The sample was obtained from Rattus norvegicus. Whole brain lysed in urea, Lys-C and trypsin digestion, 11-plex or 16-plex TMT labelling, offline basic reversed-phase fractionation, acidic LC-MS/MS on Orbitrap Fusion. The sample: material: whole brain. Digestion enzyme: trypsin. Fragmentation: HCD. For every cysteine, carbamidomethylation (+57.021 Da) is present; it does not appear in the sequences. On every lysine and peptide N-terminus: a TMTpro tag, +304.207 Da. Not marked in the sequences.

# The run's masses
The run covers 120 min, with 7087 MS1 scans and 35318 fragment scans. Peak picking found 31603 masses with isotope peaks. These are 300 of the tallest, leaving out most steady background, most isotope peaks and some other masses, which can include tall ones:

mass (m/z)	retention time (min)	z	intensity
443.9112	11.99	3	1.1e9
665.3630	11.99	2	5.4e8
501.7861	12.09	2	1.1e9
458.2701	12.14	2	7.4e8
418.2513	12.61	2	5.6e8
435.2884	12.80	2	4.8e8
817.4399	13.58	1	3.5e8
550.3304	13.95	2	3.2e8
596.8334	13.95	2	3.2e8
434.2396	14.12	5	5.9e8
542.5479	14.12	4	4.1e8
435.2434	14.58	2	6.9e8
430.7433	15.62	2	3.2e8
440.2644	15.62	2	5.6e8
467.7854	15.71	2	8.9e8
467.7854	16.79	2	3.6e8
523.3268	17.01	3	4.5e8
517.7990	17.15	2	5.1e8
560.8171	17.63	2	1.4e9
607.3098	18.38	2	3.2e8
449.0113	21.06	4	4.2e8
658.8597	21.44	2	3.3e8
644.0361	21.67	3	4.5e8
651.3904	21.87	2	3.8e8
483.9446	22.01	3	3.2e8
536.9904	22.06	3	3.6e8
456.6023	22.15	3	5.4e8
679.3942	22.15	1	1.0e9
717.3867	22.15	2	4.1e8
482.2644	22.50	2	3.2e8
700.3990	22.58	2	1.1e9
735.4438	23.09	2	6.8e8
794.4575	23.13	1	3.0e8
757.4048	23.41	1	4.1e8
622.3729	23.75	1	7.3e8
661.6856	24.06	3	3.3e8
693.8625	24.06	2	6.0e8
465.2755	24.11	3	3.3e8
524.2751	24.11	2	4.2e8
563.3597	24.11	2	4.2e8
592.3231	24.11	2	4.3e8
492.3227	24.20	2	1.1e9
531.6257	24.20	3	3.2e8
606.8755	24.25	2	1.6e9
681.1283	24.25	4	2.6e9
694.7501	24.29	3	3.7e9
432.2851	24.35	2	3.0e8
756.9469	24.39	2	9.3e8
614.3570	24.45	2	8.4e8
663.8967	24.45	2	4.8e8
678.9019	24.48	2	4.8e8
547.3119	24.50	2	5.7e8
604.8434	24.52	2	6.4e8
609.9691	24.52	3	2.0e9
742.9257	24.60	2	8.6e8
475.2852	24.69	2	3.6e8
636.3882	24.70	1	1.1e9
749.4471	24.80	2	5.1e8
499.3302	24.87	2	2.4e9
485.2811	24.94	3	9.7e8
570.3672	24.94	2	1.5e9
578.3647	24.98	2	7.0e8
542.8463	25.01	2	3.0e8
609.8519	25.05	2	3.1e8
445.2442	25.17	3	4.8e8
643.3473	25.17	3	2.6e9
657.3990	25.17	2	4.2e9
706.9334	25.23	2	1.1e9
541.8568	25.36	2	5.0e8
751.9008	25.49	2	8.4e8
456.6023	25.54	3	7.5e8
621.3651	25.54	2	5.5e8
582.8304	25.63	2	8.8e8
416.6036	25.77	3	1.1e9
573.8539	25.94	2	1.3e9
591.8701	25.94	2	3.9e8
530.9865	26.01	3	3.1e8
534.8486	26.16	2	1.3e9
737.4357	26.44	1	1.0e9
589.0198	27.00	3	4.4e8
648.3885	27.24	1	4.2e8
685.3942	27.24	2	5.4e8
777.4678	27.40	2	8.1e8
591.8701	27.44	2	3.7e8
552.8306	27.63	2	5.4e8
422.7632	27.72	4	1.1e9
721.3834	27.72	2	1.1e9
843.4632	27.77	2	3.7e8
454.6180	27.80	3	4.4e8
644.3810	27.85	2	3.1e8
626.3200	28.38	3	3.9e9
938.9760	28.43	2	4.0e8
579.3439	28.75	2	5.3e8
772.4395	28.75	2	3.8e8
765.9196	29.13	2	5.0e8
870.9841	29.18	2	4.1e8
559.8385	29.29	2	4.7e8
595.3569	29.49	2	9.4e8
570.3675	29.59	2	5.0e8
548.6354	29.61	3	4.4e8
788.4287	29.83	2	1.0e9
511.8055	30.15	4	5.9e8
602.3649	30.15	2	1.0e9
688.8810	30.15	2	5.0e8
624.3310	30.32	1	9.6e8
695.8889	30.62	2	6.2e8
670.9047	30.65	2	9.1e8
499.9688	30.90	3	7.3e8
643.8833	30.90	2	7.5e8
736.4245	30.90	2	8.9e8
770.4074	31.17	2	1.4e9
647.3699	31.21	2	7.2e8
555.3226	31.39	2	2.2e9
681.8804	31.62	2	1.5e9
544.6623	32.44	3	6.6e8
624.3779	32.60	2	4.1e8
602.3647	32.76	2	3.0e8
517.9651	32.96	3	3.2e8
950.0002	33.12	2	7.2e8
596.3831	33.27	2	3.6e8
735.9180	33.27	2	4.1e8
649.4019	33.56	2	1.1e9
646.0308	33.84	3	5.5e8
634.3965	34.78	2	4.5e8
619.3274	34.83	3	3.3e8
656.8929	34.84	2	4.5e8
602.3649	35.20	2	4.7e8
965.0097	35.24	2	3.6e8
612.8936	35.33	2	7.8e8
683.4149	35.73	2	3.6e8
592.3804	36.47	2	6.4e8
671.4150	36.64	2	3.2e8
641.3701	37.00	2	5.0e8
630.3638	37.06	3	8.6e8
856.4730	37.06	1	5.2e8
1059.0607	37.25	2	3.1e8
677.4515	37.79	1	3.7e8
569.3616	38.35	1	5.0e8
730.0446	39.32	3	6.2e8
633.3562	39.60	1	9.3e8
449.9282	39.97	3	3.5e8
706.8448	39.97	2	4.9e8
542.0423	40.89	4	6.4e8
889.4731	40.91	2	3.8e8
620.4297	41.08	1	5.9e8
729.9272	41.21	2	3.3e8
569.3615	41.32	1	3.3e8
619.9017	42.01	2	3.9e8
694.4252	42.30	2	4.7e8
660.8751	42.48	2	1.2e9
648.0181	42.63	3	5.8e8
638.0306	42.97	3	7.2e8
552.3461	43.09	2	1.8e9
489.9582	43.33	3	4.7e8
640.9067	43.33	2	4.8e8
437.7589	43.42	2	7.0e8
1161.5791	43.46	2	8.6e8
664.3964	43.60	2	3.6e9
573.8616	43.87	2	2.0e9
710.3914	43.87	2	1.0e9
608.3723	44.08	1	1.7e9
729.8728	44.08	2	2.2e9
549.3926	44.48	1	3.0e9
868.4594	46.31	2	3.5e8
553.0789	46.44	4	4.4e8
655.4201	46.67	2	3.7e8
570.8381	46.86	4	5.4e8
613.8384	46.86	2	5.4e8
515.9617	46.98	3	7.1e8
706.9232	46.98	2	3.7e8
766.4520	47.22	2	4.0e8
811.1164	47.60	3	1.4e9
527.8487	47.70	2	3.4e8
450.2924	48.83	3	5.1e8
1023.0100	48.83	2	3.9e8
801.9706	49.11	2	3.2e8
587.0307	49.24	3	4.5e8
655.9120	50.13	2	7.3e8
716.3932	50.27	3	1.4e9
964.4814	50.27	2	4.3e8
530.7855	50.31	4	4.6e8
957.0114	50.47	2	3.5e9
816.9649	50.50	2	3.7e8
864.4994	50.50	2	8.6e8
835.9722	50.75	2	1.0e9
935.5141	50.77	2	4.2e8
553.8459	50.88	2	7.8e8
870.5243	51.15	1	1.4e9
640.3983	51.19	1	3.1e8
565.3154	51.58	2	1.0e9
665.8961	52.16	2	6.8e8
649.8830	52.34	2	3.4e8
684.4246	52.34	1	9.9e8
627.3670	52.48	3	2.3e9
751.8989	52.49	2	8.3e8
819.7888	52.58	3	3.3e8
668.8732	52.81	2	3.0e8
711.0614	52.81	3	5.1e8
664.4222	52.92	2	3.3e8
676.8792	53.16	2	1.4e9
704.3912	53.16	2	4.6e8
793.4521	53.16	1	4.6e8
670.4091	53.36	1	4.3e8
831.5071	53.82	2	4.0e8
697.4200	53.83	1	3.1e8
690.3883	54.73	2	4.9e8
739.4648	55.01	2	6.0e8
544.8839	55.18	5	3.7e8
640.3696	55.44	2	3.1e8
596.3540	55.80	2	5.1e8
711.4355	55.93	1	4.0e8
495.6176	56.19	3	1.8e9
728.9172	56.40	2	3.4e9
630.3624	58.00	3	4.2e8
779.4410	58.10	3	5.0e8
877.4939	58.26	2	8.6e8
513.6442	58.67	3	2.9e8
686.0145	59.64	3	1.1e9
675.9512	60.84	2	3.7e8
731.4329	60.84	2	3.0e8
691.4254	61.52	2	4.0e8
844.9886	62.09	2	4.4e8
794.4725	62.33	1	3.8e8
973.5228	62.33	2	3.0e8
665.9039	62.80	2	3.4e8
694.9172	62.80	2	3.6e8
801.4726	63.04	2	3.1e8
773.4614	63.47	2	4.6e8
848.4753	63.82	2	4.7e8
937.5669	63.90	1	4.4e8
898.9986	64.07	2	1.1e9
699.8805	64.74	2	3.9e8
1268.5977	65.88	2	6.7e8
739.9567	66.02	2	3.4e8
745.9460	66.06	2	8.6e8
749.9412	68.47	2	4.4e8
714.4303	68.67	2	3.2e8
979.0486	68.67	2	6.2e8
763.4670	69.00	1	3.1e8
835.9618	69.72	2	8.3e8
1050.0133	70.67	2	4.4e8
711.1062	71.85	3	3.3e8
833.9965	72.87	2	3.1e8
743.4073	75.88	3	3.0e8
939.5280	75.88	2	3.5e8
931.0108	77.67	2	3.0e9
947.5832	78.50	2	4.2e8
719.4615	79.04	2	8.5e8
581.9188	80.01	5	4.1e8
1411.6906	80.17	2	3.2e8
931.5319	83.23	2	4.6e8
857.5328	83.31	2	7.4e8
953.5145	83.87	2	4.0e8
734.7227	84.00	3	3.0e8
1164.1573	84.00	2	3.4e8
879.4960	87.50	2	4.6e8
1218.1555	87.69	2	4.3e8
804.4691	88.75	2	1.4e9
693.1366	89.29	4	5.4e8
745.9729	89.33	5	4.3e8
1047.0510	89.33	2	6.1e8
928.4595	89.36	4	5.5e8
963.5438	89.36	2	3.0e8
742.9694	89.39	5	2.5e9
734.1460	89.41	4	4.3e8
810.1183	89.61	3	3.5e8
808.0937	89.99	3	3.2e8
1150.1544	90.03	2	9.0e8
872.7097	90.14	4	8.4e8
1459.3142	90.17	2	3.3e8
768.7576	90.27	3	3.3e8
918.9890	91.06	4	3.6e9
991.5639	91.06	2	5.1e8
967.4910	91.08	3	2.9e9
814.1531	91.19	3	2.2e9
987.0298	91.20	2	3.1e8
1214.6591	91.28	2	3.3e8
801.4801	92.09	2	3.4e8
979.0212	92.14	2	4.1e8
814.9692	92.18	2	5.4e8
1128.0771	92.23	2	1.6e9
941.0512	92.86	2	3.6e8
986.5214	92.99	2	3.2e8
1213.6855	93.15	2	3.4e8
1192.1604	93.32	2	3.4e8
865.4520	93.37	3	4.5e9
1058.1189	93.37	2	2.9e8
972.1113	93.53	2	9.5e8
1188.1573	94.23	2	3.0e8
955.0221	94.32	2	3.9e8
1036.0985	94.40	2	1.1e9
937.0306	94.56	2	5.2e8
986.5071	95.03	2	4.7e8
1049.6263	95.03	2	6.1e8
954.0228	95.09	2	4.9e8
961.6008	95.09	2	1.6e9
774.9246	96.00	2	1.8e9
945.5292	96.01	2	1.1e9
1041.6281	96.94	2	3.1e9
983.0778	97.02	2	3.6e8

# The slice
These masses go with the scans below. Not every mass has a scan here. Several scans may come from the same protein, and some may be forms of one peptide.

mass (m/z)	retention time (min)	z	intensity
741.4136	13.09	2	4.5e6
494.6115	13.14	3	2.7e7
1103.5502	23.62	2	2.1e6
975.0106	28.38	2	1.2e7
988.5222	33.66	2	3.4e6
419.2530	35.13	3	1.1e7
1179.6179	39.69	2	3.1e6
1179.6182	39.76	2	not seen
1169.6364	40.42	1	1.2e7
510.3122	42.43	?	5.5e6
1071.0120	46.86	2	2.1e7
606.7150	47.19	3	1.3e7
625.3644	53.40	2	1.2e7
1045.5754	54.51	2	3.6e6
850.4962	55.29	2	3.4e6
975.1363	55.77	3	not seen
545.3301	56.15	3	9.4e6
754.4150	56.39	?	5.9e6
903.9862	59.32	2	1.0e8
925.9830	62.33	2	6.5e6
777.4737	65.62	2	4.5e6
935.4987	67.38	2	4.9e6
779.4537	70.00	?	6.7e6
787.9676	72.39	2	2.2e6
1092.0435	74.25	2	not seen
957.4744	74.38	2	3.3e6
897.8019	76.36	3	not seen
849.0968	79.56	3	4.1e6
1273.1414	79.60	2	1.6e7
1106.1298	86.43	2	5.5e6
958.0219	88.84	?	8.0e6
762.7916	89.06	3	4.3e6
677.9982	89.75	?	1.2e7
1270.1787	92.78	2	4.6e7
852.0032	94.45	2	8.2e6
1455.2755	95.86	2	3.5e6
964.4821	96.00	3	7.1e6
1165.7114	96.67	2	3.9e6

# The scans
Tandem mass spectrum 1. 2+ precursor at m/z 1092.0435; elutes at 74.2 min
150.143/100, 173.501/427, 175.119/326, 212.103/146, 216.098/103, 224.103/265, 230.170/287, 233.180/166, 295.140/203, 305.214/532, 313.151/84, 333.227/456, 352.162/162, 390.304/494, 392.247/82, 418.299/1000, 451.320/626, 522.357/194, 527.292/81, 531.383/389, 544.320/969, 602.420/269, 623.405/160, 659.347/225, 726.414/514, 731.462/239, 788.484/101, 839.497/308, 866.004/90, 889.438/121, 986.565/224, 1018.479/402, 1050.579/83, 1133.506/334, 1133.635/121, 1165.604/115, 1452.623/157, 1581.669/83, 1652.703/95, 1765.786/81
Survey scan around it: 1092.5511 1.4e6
Fragment annotation:
175.119	y1
544.320	y4
659.347	y5
889.438	y7
1018.479	y8
1133.506	y9
1452.623	y12
1581.669	y13
1652.703	y14
1765.786	y15
418.299	b1
531.383	b2
602.420	b3
731.462	b4
788.484	b5
1050.579	b7
1165.604	b8
527.292	y4-NH3
390.304	a1
305.214	tag ion
Best hit: LLAEGFDDETEDQQLR
Conf.: very high

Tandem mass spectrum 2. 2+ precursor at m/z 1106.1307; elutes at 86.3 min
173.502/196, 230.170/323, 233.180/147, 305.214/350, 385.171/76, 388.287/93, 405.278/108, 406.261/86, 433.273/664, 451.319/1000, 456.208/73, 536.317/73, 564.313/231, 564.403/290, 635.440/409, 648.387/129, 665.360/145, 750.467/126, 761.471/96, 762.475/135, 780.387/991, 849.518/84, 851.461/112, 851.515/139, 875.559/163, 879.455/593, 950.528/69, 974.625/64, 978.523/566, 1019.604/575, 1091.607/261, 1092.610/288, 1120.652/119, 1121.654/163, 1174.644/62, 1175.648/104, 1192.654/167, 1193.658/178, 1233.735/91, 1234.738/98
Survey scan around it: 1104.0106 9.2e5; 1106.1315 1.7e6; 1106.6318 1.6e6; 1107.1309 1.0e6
Fragment annotation:
451.319	y1
564.403	y2
635.440	y3
750.467	y4
851.515	y5
1019.604	y7
1120.652	y8
1233.735	y9
433.273	b1
564.313	b2
665.360	b3
780.387	b4
879.455	b5
978.523	b6
1091.607	b7
1192.654	b8
1174.644	b8-H2O
405.278	a1
536.317	a2
851.461	a5
950.528	a6
385.171	int PATD
456.208	int PATDA
305.214	tag ion
1092.610	b7 isotope
1121.654	y8 isotope
1193.658	b8 isotope
1234.738	y9 isotope
Best hit: QMTDVVLTPATDALK
Conf.: very high

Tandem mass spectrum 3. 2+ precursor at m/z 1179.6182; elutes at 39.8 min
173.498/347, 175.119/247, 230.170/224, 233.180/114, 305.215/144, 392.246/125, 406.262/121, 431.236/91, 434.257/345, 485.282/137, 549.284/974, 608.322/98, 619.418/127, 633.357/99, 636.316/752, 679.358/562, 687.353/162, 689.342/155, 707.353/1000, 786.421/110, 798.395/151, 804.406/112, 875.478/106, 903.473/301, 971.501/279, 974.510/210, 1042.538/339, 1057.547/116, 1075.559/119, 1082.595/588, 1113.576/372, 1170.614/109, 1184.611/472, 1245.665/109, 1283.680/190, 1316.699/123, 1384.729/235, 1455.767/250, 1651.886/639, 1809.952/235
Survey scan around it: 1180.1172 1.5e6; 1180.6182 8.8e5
Fragment annotation:
175.119	y1
431.236	y3
687.353	y5
786.421	y6
971.501	y8
1042.538	y9
1113.576	y10
1184.611	y11
1283.680	y12
1384.729	y13
1455.767	y14
1651.886	y16
1809.952	y18
434.257	b1
549.284	b2
636.316	b3
707.353	b4
804.406	b5
903.473	b6
974.510	b7
1075.559	b8
1245.665	b10
1316.699	b11
689.342	b4-H2O
1057.547	b8-H2O
406.262	a1
608.322	a3
679.358	a4
875.478	a6
1170.614	prec-H2O++
305.215	tag ion
Best hit: EDSAPVATVAAAGQVQQQQR
Conf.: very high

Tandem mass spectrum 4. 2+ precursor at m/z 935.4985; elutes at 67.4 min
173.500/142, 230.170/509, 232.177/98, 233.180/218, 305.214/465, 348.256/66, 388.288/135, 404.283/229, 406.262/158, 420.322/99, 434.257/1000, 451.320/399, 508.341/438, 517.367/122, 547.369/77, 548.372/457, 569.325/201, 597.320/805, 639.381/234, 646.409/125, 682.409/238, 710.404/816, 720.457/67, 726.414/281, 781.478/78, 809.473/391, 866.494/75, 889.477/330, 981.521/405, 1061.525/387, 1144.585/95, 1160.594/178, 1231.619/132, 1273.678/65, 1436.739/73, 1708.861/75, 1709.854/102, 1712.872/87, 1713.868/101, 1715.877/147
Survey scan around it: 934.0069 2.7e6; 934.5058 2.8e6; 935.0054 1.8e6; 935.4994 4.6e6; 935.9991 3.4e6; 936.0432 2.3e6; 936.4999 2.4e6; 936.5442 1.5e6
Fragment annotation:
451.320	y1
508.341	y2
639.381	y3
726.414	y4
889.477	y5
1061.525	y7
1160.594	y8
1273.678	y9
1436.739	y10
434.257	b1
597.320	b2
710.404	b3
809.473	b4
866.494	b5
981.521	b6
1144.585	b7
1231.619	b8
406.262	a1
569.325	a2
682.409	a3
781.478	a4
305.214	tag ion
Best hit: EYLVGDYSMGK
Conf.: very high

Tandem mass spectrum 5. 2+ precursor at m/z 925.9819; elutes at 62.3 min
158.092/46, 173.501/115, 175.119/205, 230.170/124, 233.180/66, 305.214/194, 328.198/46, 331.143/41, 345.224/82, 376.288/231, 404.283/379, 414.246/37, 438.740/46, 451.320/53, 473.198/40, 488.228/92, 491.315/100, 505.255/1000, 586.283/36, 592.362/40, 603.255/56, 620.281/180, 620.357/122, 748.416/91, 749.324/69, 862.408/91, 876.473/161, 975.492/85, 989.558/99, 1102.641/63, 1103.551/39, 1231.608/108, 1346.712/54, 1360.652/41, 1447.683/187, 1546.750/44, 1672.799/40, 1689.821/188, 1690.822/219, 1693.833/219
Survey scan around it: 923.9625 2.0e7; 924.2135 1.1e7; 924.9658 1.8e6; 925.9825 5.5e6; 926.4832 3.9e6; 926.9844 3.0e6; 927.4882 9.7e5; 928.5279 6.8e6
Fragment annotation:
175.119	y1
345.224	y3
505.255	y4
620.281	y5
749.324	y6
862.408	y7
975.492	y8
1103.551	y9
1231.608	y10
1360.652	y11
1447.683	y12
404.283	b1
491.315	b2
620.357	b3
748.416	b4
876.473	b5
989.558	b6
1102.641	b7
1346.712	b9
158.092	y1-NH3
328.198	y3-NH3
488.228	y4-NH3
603.255	y5-NH3
1546.750	b11-NH3
376.288	a1
592.362	a3
331.143	int CGI
473.198	int SEQQ
305.214	tag ion
Best hit: VSEQQLLEDCGIR
Conf.: very high

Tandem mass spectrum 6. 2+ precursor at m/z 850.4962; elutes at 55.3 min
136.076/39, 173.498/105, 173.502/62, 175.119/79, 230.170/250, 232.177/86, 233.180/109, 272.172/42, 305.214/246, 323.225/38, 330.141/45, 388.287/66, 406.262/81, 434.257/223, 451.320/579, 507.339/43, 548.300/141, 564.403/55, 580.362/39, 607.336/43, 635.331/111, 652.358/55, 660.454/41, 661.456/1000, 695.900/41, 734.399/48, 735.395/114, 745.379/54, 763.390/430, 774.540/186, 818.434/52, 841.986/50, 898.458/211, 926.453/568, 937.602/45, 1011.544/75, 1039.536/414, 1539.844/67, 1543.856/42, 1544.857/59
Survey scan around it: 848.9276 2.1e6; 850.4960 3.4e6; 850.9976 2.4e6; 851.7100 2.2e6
Fragment annotation:
451.320	y1
564.403	y2
661.456	y3
774.540	y4
937.602	y5
434.257	b1
548.300	b2
635.331	b3
763.390	b4
926.453	b5
1039.536	b6
745.379	b4-H2O
406.262	a1
607.336	a3
735.395	a4
898.458	a5
1011.544	a6
841.986	prec-NH3++
330.141	int NSQ
136.076	immonium Y
305.214	tag ion
Best hit: ENSQYLPIK
Conf.: very high

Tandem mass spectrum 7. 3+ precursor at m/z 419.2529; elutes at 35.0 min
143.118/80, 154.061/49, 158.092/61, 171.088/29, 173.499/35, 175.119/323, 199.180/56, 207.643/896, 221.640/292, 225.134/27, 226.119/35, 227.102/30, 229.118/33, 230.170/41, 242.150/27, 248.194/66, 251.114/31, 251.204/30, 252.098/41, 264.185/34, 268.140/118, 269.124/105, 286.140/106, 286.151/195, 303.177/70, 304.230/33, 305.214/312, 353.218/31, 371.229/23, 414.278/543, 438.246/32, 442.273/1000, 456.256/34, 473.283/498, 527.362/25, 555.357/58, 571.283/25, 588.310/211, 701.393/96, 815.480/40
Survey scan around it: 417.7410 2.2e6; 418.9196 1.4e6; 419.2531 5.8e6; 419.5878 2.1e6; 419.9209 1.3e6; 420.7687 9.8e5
Fragment annotation:
175.119	y1
303.177	y2
473.283	y4
588.310	y5
701.393	y6
442.273	b1
221.640	b1++
555.357	b2
158.092	y1-NH3
286.151	y2-NH3
456.256	y4-NH3
571.283	y5-NH3
414.278	a1
527.362	a2
229.118	int LD
242.150	int IQ
286.140	int LDG
305.214	tag ion
Best hit: HLLDGIQR
Conf.: very high

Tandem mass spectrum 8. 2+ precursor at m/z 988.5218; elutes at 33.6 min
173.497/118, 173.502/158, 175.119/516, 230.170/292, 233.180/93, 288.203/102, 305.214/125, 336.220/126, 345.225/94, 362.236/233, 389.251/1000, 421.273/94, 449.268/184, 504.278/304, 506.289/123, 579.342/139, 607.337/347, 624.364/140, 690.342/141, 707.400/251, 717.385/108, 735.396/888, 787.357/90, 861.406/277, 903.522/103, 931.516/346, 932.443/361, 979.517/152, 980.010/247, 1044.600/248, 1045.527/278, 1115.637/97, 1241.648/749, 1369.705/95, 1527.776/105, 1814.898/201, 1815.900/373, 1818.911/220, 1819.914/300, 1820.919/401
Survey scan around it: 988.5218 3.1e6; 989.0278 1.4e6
Fragment annotation:
175.119	y1
288.203	y2
389.251	y3
504.278	y4
690.342	y6
861.406	y8
932.443	y9
1045.527	y10
1241.648	y12
1369.705	y13
1527.776	y15
362.236	b1
449.268	b2
506.289	b3
607.337	b4
735.396	b5
931.516	b7
1044.600	b8
1115.637	b9
787.357	y7-NH3
717.385	b5-H2O
421.273	a2
579.342	a4
707.400	a5
903.522	a7
979.517	prec-H2O++
980.010	prec-NH3++
305.214	tag ion
Best hit: GSGTQPVLAGNGEDTIR
Conf.: very high

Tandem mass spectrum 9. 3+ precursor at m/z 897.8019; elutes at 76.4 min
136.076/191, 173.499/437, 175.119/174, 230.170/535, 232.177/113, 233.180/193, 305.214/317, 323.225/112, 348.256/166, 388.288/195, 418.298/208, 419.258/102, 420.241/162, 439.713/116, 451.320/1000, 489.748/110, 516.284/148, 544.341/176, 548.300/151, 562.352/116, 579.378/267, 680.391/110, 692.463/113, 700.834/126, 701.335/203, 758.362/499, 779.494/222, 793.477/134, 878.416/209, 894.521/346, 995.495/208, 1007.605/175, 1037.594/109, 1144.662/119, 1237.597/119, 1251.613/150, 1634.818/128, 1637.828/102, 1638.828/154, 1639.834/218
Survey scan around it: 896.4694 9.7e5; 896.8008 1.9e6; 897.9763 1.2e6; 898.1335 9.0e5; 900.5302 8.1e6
Fragment annotation:
451.320	y1
579.378	y2
692.463	y3
779.494	y4
894.521	y5
1007.605	y6
1144.662	y7
419.258	b1
548.300	b2
995.495	b7
1237.597	b9
562.352	y2-NH3
878.416	b6-H2O
136.076	immonium Y
305.214	tag ion
Best hit: NESSSSVQNYFHLDSLQK
Conf.: very high

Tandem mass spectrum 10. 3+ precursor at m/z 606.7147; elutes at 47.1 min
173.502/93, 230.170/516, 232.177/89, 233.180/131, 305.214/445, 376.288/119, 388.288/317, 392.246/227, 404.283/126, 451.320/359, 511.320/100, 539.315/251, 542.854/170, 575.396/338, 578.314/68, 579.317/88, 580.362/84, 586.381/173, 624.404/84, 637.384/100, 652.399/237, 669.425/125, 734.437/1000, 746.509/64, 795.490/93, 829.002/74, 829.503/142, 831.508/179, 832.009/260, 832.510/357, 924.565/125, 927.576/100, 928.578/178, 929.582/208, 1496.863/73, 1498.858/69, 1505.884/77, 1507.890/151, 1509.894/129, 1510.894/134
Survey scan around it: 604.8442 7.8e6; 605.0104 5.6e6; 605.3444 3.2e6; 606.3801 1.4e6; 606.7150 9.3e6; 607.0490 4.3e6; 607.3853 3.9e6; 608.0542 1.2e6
Fragment annotation:
451.320	y1
580.362	y2
637.384	y3
734.437	y4
392.246	b1
539.315	b2
652.399	b3
542.854	b4++
511.320	a2
624.404	a3
305.214	tag ion
Best hit: SFLKPGEK
Conf.: very high

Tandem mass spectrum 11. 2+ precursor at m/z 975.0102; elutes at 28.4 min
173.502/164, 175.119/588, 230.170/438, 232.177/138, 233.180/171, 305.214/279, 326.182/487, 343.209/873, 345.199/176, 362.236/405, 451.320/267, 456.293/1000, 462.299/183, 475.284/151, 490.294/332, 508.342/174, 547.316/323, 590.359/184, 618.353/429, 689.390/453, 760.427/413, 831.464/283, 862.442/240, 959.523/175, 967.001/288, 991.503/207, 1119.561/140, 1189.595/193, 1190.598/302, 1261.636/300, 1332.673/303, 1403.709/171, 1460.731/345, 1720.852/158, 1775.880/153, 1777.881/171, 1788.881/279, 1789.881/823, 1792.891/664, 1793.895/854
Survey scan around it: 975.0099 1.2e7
Fragment annotation:
175.119	y1
343.209	y3
456.293	y4
862.442	y8
1189.595	y11
362.236	b1
490.294	b2
547.316	b3
618.353	b4
689.390	b5
760.427	b6
831.464	b7
959.523	b8
326.182	y3-NH3
462.299	a2
590.359	a4
305.214	tag ion
Best hit: GQGAAAAQQGGYEIPAR
Conf.: very high

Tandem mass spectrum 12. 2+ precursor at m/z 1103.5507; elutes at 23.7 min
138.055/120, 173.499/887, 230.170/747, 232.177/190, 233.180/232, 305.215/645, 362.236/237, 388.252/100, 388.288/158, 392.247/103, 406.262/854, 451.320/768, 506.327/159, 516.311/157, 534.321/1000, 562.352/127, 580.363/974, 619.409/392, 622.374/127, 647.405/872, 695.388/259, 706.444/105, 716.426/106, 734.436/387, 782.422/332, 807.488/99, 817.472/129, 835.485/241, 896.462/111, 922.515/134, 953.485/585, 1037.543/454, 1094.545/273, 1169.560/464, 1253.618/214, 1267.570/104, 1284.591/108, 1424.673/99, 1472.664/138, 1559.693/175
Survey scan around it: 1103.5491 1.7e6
Fragment annotation:
451.320	y1
580.363	y2
695.388	y3
782.422	y4
896.462	y5
953.485	y6
1169.560	y8
1284.591	y9
1472.664	y11
1559.693	y12
406.262	b1
534.321	b2
647.405	b3
734.436	b4
835.485	b5
922.515	b6
1037.543	b7
1253.618	b9
1424.673	b11
562.352	y2-H2O
1267.570	y9-NH3
516.311	b2-H2O
716.426	b4-H2O
817.472	b5-H2O
506.327	a2
619.409	a3
706.444	a4
807.488	a5
1094.545	prec-H2O++
305.215	tag ion
Best hit: TQLSTSDSEGNSDEK
Conf.: very high

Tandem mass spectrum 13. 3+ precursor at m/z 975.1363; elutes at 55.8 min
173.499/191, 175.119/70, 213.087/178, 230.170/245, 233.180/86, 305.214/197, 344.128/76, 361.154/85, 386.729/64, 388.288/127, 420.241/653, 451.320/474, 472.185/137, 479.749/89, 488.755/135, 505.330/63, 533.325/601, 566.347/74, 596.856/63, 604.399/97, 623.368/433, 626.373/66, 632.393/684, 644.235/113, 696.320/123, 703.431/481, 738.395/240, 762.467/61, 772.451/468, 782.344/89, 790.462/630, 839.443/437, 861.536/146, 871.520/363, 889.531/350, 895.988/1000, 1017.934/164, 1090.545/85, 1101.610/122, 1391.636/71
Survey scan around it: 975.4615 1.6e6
Fragment annotation:
451.320	y1
566.347	y2
623.368	y3
738.395	y4
839.443	y5
488.755	y6++
1090.545	y7
1391.636	y10
696.320	y10++
782.344	y12++
1017.934	y16++
420.241	b1
533.325	b2
632.393	b3
703.431	b4
790.462	b5
889.531	b6
1101.610	b8
479.749	y6-H2O++
772.451	b5-H2O
871.520	b6-H2O
505.330	a2
604.399	a3
762.467	a5
861.536	a6
213.087	int PD
344.128	int PDM
472.185	int PDMQ
644.235	int PDMQGD
305.214	tag ion
Best hit: DLVASVPDMQGDGEDNHTDGDK
Conf.: very high

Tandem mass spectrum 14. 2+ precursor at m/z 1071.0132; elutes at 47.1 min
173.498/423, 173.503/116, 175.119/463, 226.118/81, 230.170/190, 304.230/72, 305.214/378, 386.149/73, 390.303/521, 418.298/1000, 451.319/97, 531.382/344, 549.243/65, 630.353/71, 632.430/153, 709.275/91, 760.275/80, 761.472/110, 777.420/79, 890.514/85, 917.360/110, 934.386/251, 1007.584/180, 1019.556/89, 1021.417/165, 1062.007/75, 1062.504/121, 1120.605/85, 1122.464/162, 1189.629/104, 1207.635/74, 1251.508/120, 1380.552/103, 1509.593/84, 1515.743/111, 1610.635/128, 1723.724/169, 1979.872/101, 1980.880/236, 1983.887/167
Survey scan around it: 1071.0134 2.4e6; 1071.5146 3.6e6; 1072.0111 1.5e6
Fragment annotation:
175.119	y1
549.243	y4
709.275	y5
934.386	y7
1021.417	y8
1122.464	y9
1251.508	y10
1380.552	y11
1509.593	y12
1610.635	y13
1723.724	y14
418.298	b1
531.382	b2
632.430	b3
761.472	b4
890.514	b5
1019.556	b6
1120.605	b7
1207.635	b8
917.360	y7-NH3
1189.629	b8-H2O
390.303	a1
1062.007	prec-H2O++
1062.504	prec-NH3++
226.118	int PQ
386.149	int PQC
760.275	int PQCQMD
305.214	tag ion
Best hit: ILTEEETSPQCQMDR
Conf.: very high

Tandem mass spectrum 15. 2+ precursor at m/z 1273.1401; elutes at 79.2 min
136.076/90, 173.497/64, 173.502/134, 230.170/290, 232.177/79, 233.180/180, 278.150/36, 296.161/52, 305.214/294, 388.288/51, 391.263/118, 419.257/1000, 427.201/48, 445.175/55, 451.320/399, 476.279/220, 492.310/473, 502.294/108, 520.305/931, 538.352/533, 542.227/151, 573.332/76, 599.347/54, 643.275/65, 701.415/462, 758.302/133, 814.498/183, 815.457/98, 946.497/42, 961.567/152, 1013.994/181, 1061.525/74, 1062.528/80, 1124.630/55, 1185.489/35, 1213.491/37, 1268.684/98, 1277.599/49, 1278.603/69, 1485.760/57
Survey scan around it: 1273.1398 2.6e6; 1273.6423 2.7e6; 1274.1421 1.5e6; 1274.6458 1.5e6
Fragment annotation:
451.320	y1
538.352	y2
701.415	y3
814.498	y4
961.567	y5
1124.630	y6
1268.684	y8
419.257	b1
520.305	b2
815.457	b5
946.497	b6
1061.525	b7
1277.599	b9
502.294	b2-H2O
599.347	b3-H2O
391.263	a1
492.310	a2
278.150	int TPP-H2O
296.161	int TPP
427.201	int PPTM
445.175	int PTMD
542.227	int PPTMD
643.275	int PPTMDT
136.076	immonium Y
305.214	tag ion
1062.528	b7 isotope
1278.603	b9 isotope
Best hit: NTPPTMDTDGSYFLYSK
Conf.: very high

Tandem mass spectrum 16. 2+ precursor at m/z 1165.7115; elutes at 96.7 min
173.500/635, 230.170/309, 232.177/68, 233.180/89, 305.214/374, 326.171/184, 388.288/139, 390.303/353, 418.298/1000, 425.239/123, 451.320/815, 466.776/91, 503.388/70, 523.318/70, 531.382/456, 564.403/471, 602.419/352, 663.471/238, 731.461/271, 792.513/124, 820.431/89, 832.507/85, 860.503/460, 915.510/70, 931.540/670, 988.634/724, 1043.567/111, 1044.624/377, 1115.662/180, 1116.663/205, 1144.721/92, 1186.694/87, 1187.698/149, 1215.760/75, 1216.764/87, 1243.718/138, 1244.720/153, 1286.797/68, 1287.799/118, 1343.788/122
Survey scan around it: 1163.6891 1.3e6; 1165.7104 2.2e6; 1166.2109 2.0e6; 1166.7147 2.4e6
Fragment annotation:
451.320	y1
564.403	y2
663.471	y3
792.513	y4
988.634	y6
1144.721	y8
1215.760	y9
1286.797	y10
418.298	b1
531.382	b2
602.419	b3
731.461	b4
860.503	b5
931.540	b6
1044.624	b7
1115.662	b8
1186.694	b9
1243.718	b10
390.303	a1
503.388	a2
832.507	a5
326.171	int PVE
425.239	int VPVE
305.214	tag ion
1116.663	b8 isotope
1216.764	y9 isotope
1244.720	b10 isotope
Best hit: IIAEEAIAAGVPVEVLK
Conf.: very high

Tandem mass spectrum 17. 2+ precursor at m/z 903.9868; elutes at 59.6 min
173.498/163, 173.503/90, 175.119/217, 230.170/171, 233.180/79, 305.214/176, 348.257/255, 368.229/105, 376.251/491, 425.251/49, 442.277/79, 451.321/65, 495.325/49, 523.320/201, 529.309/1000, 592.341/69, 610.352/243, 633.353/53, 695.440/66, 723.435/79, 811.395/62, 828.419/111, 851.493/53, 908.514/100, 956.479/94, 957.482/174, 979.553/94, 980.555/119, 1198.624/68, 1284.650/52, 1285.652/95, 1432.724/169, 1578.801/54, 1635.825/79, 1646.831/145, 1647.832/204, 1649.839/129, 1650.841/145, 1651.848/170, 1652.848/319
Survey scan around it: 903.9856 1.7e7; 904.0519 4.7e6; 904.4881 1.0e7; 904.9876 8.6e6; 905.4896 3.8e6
Fragment annotation:
175.119	y1
442.277	y4
529.309	y5
828.419	y8
956.479	y10
1284.650	y13
376.251	b1
523.320	b2
610.352	b3
723.435	b4
851.493	b5
908.514	b6
979.553	b7
368.229	y3-NH3
425.251	y4-NH3
811.395	y8-NH3
592.341	b3-H2O
348.257	a1
495.325	a2
695.440	a4
305.214	tag ion
Best hit: AFSIQGAPSDSGPLR
Conf.: very high

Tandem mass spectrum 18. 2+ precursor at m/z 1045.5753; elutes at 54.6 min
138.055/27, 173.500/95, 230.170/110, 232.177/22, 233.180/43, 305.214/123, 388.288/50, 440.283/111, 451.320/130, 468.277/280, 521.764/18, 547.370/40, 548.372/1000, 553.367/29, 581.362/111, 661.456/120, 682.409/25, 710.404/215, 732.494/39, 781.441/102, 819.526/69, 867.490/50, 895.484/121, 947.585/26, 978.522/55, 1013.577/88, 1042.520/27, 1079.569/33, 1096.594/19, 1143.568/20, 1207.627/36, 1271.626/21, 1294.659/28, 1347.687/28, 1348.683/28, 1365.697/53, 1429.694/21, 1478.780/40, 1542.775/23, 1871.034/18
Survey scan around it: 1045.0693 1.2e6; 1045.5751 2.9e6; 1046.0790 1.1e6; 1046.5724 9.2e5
Fragment annotation:
451.320	y1
548.372	y2
661.456	y3
732.494	y4
819.526	y5
947.585	y6
468.277	b1
581.362	b2
710.404	b3
781.441	b4
895.484	b5
1042.520	b6
1143.568	b7
1271.626	b8
1429.694	b10
1542.775	b11
978.522	b6-CH4SO
1079.569	b7-CH4SO
1207.627	b8-CH4SO
1294.659	b9-CH4SO
1365.697	b10-CH4SO
1478.780	b11-CH4SO
440.283	a1
553.367	a2
682.409	a3
867.490	a5
1013.577	prec-CH4SO++
305.214	tag ion
Best hit: YLEANM(+15.99)TQSALPK
Conf.: very high

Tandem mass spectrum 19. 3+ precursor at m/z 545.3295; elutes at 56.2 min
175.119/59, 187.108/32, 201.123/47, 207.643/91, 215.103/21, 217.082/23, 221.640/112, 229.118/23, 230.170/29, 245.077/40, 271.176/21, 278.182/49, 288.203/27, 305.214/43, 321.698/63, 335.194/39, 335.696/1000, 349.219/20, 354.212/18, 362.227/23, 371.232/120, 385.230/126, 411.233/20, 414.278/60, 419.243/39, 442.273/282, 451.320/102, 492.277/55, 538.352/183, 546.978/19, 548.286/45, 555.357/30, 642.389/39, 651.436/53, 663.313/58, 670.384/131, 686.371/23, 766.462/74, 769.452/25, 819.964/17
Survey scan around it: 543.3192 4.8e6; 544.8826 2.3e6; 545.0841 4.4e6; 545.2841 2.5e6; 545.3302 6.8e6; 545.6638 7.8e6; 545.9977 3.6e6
Fragment annotation:
451.320	y1
538.352	y2
651.436	y3
766.462	y4
442.273	b1
221.640	b1++
555.357	b2
278.182	b2++
670.384	b3
335.696	b3++
769.452	b4
385.230	b4++
492.277	b6++
414.278	a1
642.389	a3
187.108	int DV-CO
201.123	int LS
215.103	int DV
229.118	int LD
305.214	tag ion
Best hit: HLDVVDLSK
Conf.: very high

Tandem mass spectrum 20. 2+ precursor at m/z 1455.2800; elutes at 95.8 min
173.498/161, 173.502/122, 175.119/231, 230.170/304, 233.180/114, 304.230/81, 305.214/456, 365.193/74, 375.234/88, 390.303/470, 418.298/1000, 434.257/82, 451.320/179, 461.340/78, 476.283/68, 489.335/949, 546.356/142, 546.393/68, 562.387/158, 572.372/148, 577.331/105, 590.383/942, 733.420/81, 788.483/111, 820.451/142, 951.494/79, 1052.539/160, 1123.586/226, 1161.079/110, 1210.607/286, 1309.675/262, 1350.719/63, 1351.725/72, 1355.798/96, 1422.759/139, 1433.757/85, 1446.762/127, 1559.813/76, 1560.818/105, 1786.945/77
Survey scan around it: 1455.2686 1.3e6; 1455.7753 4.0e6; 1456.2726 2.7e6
Fragment annotation:
175.119	y1
375.234	y3
476.283	y4
577.331	y5
733.420	y7
820.451	y8
951.494	y9
1052.539	y10
1210.607	y12
1309.675	y13
1422.759	y14
1559.813	y15
418.298	b1
489.335	b2
590.383	b3
788.483	b5
1123.586	b8
1350.719	b10
572.372	b3-H2O
390.303	a1
461.340	a2
562.387	a3
1446.762	prec-NH3++
365.193	int LNH
305.214	tag ion
1351.725	b10 isotope
1560.818	y15 isotope
Best hit: LATPTYGDLNHLVSATMSGVTTSLR
Conf.: high

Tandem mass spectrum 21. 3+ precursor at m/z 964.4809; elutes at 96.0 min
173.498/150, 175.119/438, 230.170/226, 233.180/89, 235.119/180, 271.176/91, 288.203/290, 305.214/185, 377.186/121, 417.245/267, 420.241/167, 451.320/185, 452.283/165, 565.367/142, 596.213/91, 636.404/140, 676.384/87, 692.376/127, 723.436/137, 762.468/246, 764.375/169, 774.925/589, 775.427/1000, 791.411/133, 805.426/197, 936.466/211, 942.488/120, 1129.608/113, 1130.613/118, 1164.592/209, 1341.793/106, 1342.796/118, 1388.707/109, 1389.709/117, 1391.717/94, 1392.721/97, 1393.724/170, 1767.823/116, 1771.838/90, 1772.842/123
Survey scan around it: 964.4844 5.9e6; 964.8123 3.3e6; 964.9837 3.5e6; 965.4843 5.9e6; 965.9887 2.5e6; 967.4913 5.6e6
Fragment annotation:
451.320	y1
762.468	y4
676.384	b3
805.426	b4
936.466	b5
305.214	tag ion
Best hit: ELEEMIENLEPHMDDPDVK
Conf.: high

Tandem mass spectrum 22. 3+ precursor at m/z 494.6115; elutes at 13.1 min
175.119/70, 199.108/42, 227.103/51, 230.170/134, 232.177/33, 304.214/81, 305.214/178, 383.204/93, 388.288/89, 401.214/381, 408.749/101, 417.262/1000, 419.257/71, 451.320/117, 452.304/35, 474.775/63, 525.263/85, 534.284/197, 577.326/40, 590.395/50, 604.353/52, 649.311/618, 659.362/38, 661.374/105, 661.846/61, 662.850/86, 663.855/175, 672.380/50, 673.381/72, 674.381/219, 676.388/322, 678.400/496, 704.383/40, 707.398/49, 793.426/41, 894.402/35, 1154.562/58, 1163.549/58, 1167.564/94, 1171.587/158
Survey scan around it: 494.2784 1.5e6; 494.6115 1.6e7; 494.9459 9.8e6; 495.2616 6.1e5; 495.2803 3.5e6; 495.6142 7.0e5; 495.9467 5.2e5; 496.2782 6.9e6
Fragment annotation:
451.320	y1
304.214	y2++
417.262	y4++
474.775	y5++
419.257	b1
534.284	b2
649.311	b3
590.395	y2-NH3
408.749	y4-NH3++
199.108	int PE-CO
227.103	int PE
383.204	int PER
305.214	tag ion
Best hit: NDDPERK
Conf.: very high

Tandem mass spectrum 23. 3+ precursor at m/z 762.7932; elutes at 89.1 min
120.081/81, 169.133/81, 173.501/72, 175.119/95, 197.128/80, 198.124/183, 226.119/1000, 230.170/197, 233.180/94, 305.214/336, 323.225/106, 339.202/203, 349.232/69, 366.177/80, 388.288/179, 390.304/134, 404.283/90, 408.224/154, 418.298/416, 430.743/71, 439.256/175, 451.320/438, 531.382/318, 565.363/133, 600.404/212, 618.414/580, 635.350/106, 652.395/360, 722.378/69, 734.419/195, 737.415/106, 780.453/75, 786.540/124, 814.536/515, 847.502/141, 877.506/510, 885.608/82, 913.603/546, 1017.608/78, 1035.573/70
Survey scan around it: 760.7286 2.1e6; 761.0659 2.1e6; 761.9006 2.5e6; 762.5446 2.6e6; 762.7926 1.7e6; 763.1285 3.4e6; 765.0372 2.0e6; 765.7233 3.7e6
Fragment annotation:
451.320	y1
565.363	y2
652.395	y3
780.453	y4
877.506	y5
439.256	y5++
1035.573	y7
418.298	b1
531.382	b2
618.414	b3
814.536	b5
913.603	b6
430.743	y5-NH3++
600.404	b3-H2O
390.304	a1
786.540	a5
885.608	a6
169.133	int PV-CO
197.128	int PV
198.124	int PQ-CO
226.119	int PQ
339.202	int PQI
305.214	tag ion
Best hit: LLSPVVPQISAPQSNK
Conf.: very high

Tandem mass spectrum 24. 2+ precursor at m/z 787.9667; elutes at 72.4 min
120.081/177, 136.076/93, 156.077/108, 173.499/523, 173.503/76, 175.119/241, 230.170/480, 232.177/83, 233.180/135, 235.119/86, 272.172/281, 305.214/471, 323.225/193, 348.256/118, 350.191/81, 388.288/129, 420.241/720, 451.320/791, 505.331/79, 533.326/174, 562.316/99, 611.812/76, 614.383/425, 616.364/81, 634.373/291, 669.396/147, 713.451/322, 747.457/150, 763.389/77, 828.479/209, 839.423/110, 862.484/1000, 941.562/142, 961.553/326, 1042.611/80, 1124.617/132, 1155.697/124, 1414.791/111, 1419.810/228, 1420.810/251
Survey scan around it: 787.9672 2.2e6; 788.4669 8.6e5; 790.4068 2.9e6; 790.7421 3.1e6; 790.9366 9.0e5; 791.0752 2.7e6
Fragment annotation:
451.320	y1
614.383	y2
713.451	y3
828.479	y4
941.562	y5
1042.611	y6
1155.697	y7
420.241	b1
533.326	b2
634.373	b3
747.457	b4
862.484	b5
961.553	b6
1124.617	b7
616.364	b3-H2O
505.331	a2
136.076	immonium Y
305.214	tag ion
Best hit: DLTLDVYK
Conf.: very high

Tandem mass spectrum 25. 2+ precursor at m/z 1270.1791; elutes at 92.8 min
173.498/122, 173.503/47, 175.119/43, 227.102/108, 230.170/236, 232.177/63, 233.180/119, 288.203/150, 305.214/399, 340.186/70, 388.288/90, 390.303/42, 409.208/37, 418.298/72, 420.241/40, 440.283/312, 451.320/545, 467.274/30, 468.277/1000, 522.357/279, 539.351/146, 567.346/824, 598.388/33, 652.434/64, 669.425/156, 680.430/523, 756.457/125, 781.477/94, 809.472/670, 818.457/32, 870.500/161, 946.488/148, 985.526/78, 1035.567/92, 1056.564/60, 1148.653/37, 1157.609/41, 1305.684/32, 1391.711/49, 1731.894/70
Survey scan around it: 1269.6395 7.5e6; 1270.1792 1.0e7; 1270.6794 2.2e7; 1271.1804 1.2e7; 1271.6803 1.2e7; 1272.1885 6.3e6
Fragment annotation:
451.320	y1
522.357	y2
669.425	y3
756.457	y4
870.500	y5
985.526	y6
1056.564	y7
1157.609	y8
1391.711	y10
468.277	b1
567.346	b2
680.430	b3
809.472	b4
1035.567	b6
1148.653	b7
440.283	a1
539.351	a2
652.434	a3
781.477	a4
227.102	int EP
340.186	int LEP
305.214	tag ion
Best hit: YVLEPEISFTADNSFAK
Conf.: very high

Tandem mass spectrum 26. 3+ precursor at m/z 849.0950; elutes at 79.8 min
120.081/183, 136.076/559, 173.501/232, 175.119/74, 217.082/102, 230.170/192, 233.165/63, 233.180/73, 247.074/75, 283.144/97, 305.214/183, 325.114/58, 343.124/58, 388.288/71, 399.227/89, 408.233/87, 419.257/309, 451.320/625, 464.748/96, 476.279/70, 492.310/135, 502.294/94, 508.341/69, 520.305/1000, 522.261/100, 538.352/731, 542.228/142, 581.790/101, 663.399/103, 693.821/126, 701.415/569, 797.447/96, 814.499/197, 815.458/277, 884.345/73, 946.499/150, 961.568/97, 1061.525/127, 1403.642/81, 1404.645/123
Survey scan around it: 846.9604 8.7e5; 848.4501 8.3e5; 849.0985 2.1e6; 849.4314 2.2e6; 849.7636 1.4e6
The same neutral mass as scan 15, at another charge. Recurring here: that scan's b5, b6, b7, y1, y2, y3, y4 and y5.
Fragment annotation:
451.320	y1
538.352	y2
701.415	y3
814.499	y4
961.568	y5
419.257	b1
520.305	b2
815.458	b5
946.499	b6
1061.525	b7
502.294	b2-H2O
797.447	b5-H2O
1403.642	b11-H2O
492.310	a2
217.082	int DT
247.074	int MD
542.228	int PPTMD
120.081	immonium F
136.076	immonium Y
305.214	tag ion
1404.645	b11-H2O isotope
Best hit: NTPPTMDTDGSYFLYSK
Conf.: very high

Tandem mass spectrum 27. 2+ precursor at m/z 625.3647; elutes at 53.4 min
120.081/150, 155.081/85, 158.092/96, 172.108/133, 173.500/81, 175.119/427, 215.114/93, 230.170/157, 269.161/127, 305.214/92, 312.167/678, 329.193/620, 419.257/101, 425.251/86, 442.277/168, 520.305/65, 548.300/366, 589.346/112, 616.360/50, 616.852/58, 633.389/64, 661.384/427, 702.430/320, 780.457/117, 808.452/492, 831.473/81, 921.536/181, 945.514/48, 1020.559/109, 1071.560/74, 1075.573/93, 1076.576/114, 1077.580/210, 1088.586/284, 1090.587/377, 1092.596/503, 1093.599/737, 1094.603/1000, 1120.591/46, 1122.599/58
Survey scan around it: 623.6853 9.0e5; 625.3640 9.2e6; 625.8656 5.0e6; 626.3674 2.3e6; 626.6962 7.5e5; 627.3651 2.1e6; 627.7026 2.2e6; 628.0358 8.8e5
Fragment annotation:
175.119	y1
329.193	y3
442.277	y4
589.346	y5
702.430	y6
831.473	y7
419.257	b1
548.300	b2
661.384	b3
808.452	b4
921.536	b5
158.092	y1-NH3
215.114	y2-NH3
312.167	y3-NH3
425.251	y4-NH3
520.305	a2
633.389	a3
780.457	a4
616.360	prec-H2O++
616.852	prec-NH3++
155.081	int PG
120.081	immonium F
305.214	tag ion
Best hit: NELFLPGR
Conf.: very high

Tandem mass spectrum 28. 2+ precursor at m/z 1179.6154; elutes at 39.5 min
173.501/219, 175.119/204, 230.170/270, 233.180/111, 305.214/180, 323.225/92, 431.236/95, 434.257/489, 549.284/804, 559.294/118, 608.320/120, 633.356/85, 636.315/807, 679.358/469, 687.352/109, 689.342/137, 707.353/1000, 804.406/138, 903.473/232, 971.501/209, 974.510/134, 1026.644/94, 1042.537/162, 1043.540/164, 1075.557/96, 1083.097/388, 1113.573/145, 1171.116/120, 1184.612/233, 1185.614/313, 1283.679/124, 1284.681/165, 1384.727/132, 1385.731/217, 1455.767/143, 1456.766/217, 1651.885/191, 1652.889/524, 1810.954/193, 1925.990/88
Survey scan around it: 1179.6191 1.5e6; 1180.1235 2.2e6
The same precursor as scan 3 and at about the same time. The peaks in common include that scan's y8, y9, y10, y11, y12, y13, y14 and y16.
Fragment annotation:
175.119	y1
431.236	y3
559.294	y4
687.352	y5
971.501	y8
1042.537	y9
1113.573	y10
1184.612	y11
1283.679	y12
1384.727	y13
1455.767	y14
1651.885	y16
434.257	b1
549.284	b2
636.315	b3
707.353	b4
804.406	b5
903.473	b6
974.510	b7
1075.557	b8
689.342	b4-H2O
608.320	a3
679.358	a4
1171.116	prec-NH3++
305.214	tag ion
1043.540	y9 isotope
1185.614	y11 isotope
1284.681	y12 isotope
1385.731	y13 isotope
1456.766	y14 isotope
Best hit: EDSAPVATVAAAGQVQQQQR
Conf.: very high

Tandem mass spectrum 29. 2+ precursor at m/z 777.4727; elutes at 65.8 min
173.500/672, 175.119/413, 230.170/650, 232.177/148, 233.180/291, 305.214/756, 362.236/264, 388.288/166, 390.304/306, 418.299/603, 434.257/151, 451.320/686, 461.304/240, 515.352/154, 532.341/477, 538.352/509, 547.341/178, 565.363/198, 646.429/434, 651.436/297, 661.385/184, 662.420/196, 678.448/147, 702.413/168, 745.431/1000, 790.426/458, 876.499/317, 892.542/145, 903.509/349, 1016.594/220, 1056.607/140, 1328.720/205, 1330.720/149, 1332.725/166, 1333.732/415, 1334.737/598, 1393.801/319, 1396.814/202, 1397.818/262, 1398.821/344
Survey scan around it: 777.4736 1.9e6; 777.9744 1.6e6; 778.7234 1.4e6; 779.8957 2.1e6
Fragment annotation:
451.320	y1
538.352	y2
651.436	y3
418.299	b1
532.341	b2
661.385	b3
790.426	b4
903.509	b5
1016.594	b6
390.304	a1
305.214	tag ion
Best hit: LNEELLSK
Conf.: high

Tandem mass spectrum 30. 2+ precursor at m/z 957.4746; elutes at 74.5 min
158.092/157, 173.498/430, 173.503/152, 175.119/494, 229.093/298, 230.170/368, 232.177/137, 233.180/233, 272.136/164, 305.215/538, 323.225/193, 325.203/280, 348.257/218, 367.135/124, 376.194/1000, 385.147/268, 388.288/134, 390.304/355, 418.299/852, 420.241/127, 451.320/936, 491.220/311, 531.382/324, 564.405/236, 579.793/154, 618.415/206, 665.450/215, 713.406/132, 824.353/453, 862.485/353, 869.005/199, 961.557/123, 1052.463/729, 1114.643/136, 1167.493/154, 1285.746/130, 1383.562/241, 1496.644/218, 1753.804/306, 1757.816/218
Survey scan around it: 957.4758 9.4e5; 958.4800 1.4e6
Fragment annotation:
175.119	y1
376.194	y3
491.220	y4
824.353	y7
1052.463	y9
1167.493	y10
1383.562	y12
1496.644	y13
418.299	b1
531.382	b2
618.415	b3
862.485	b5
961.557	b6
158.092	y1-NH3
272.136	y2-NH3
390.304	a1
305.215	tag ion
Best hit: LLSEDVEGFEDSNR
Conf.: very high

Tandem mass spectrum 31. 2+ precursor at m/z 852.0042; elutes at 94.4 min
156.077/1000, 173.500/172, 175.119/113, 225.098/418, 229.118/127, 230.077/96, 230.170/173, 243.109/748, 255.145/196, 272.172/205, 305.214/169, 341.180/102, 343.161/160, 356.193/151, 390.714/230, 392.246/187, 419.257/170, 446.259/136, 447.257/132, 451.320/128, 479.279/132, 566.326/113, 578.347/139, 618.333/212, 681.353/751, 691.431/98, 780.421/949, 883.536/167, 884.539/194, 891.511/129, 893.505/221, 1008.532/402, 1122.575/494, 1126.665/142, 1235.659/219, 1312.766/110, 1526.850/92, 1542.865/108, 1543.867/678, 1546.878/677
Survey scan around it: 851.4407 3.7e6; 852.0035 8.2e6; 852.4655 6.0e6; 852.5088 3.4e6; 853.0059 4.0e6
Fragment annotation:
175.119	y1
272.172	y2
883.536	y9
392.246	b1
479.279	b2
578.347	b3
691.431	b4
891.511	b6
255.145	y2-NH3
305.214	tag ion
Best hit: SSVLEALSGVALPR
Conf.: high

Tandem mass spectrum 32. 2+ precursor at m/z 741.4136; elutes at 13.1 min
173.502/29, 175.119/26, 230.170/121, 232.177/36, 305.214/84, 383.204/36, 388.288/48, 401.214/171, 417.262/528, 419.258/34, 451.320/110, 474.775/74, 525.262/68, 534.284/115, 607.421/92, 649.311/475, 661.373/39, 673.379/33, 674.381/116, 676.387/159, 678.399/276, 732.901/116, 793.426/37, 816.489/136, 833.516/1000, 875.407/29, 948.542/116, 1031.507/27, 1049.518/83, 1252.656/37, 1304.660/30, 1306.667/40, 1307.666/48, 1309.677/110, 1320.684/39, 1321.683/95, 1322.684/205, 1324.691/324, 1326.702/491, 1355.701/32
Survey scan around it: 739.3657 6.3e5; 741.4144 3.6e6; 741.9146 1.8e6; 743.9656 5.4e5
Same neutral mass as scan 22, at another charge and at about the same time. The peaks in common include scan 22's b1, b2, b3, y1, y4++ and y5++.
Fragment annotation:
451.320	y1
607.421	y2
833.516	y4
417.262	y4++
948.542	y5
474.775	y5++
419.258	b1
534.284	b2
649.311	b3
875.407	b5
1031.507	b6
816.489	y4-NH3
732.901	prec-NH3++
383.204	int PER
305.214	tag ion
Best hit: NDDPERK
Conf.: very high

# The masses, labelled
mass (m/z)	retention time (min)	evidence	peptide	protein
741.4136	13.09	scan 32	NDDPERK	Rab35
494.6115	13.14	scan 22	NDDPERK	Rab35
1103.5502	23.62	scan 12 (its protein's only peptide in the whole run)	TQLSTSDSEGNSDEK	Lyst (rests on one peptide)
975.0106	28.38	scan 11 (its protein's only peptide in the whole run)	GQGAAAAQQGGYEIPAR	Klc4 (rests on one peptide)
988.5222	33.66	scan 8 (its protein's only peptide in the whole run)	GSGTQPVLAGNGEDTIR	Kctd3 (rests on one peptide)
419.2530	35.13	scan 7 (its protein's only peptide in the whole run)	HLLDGIQR	Csad (rests on one peptide)
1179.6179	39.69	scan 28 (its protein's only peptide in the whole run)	EDSAPVATVAAAGQVQQQQR	Ppp1r14c (rests on one peptide)
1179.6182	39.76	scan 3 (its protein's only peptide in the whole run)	EDSAPVATVAAAGQVQQQQR	Ppp1r14c (rests on one peptide)
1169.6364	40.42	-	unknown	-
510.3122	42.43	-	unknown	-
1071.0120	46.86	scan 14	ILTEEETSPQCQMDR	Nckipsd
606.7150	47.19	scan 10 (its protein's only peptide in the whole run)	SFLKPGEK	Pspc1 (rests on one peptide)
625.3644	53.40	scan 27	NELFLPGR	Ik
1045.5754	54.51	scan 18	YLEANM(+15.99)TQSALPK	Ola1
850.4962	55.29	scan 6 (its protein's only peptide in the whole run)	ENSQYLPIK	C5 (rests on one peptide)
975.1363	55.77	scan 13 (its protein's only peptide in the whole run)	DLVASVPDMQGDGEDNHTDGDK	Drap1 (rests on one peptide)
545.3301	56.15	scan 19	HLDVVDLSK	Lrrc57
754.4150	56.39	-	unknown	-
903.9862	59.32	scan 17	AFSIQGAPSDSGPLR	Amph
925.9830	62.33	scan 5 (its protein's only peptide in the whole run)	VSEQQLLEDCGIR	Sarm1 (rests on one peptide)
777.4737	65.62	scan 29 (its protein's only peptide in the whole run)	LNEELLSK	Efcab14 (rests on one peptide)
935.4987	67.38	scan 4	EYLVGDYSMGK	Arfgef3
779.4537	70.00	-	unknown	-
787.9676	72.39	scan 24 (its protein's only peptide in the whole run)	DLTLDVYK	Abca8a (rests on one peptide)
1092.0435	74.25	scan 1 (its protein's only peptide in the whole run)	LLAEGFDDETEDQQLR	Ap4e1 (rests on one peptide)
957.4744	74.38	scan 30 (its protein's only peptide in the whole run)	LLSEDVEGFEDSNR	Heph (rests on one peptide)
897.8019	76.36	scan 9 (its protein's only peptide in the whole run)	NESSSSVQNYFHLDSLQK	Trak1 (rests on one peptide)
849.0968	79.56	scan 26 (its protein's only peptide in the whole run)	NTPPTMDTDGSYFLYSK	Igg-2a (or a close relative) (rests on one peptide)
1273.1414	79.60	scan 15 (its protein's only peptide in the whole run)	NTPPTMDTDGSYFLYSK	Igg-2a (or a close relative) (rests on one peptide)
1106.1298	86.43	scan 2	QMTDVVLTPATDALK	Nup93
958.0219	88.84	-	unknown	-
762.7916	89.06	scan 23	LLSPVVPQISAPQSNK	Nup93
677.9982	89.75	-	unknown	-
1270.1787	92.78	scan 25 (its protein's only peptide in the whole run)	YVLEPEISFTADNSFAK	Uggt1 (rests on one peptide)
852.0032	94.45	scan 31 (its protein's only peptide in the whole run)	SSVLEALSGVALPR	Mx2 (or a close relative) (rests on one peptide)
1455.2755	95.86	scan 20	LATPTYGDLNHLVSATMSGVTTSLR	Tubb3
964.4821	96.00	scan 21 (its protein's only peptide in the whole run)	ELEEMIENLEPHMDDPDVK	Ppp4r1 (rests on one peptide)
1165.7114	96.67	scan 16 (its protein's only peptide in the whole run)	IIAEEAIAAGVPVEVLK	Gucy1a1 (rests on one peptide)

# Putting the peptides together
- Scans 2 and 23: 2 peptides of Nuclear pore complex protein Nup93 (Nup93, Q66HC5). These scans cover residues 229-243 and 645-660 of its 819 residues.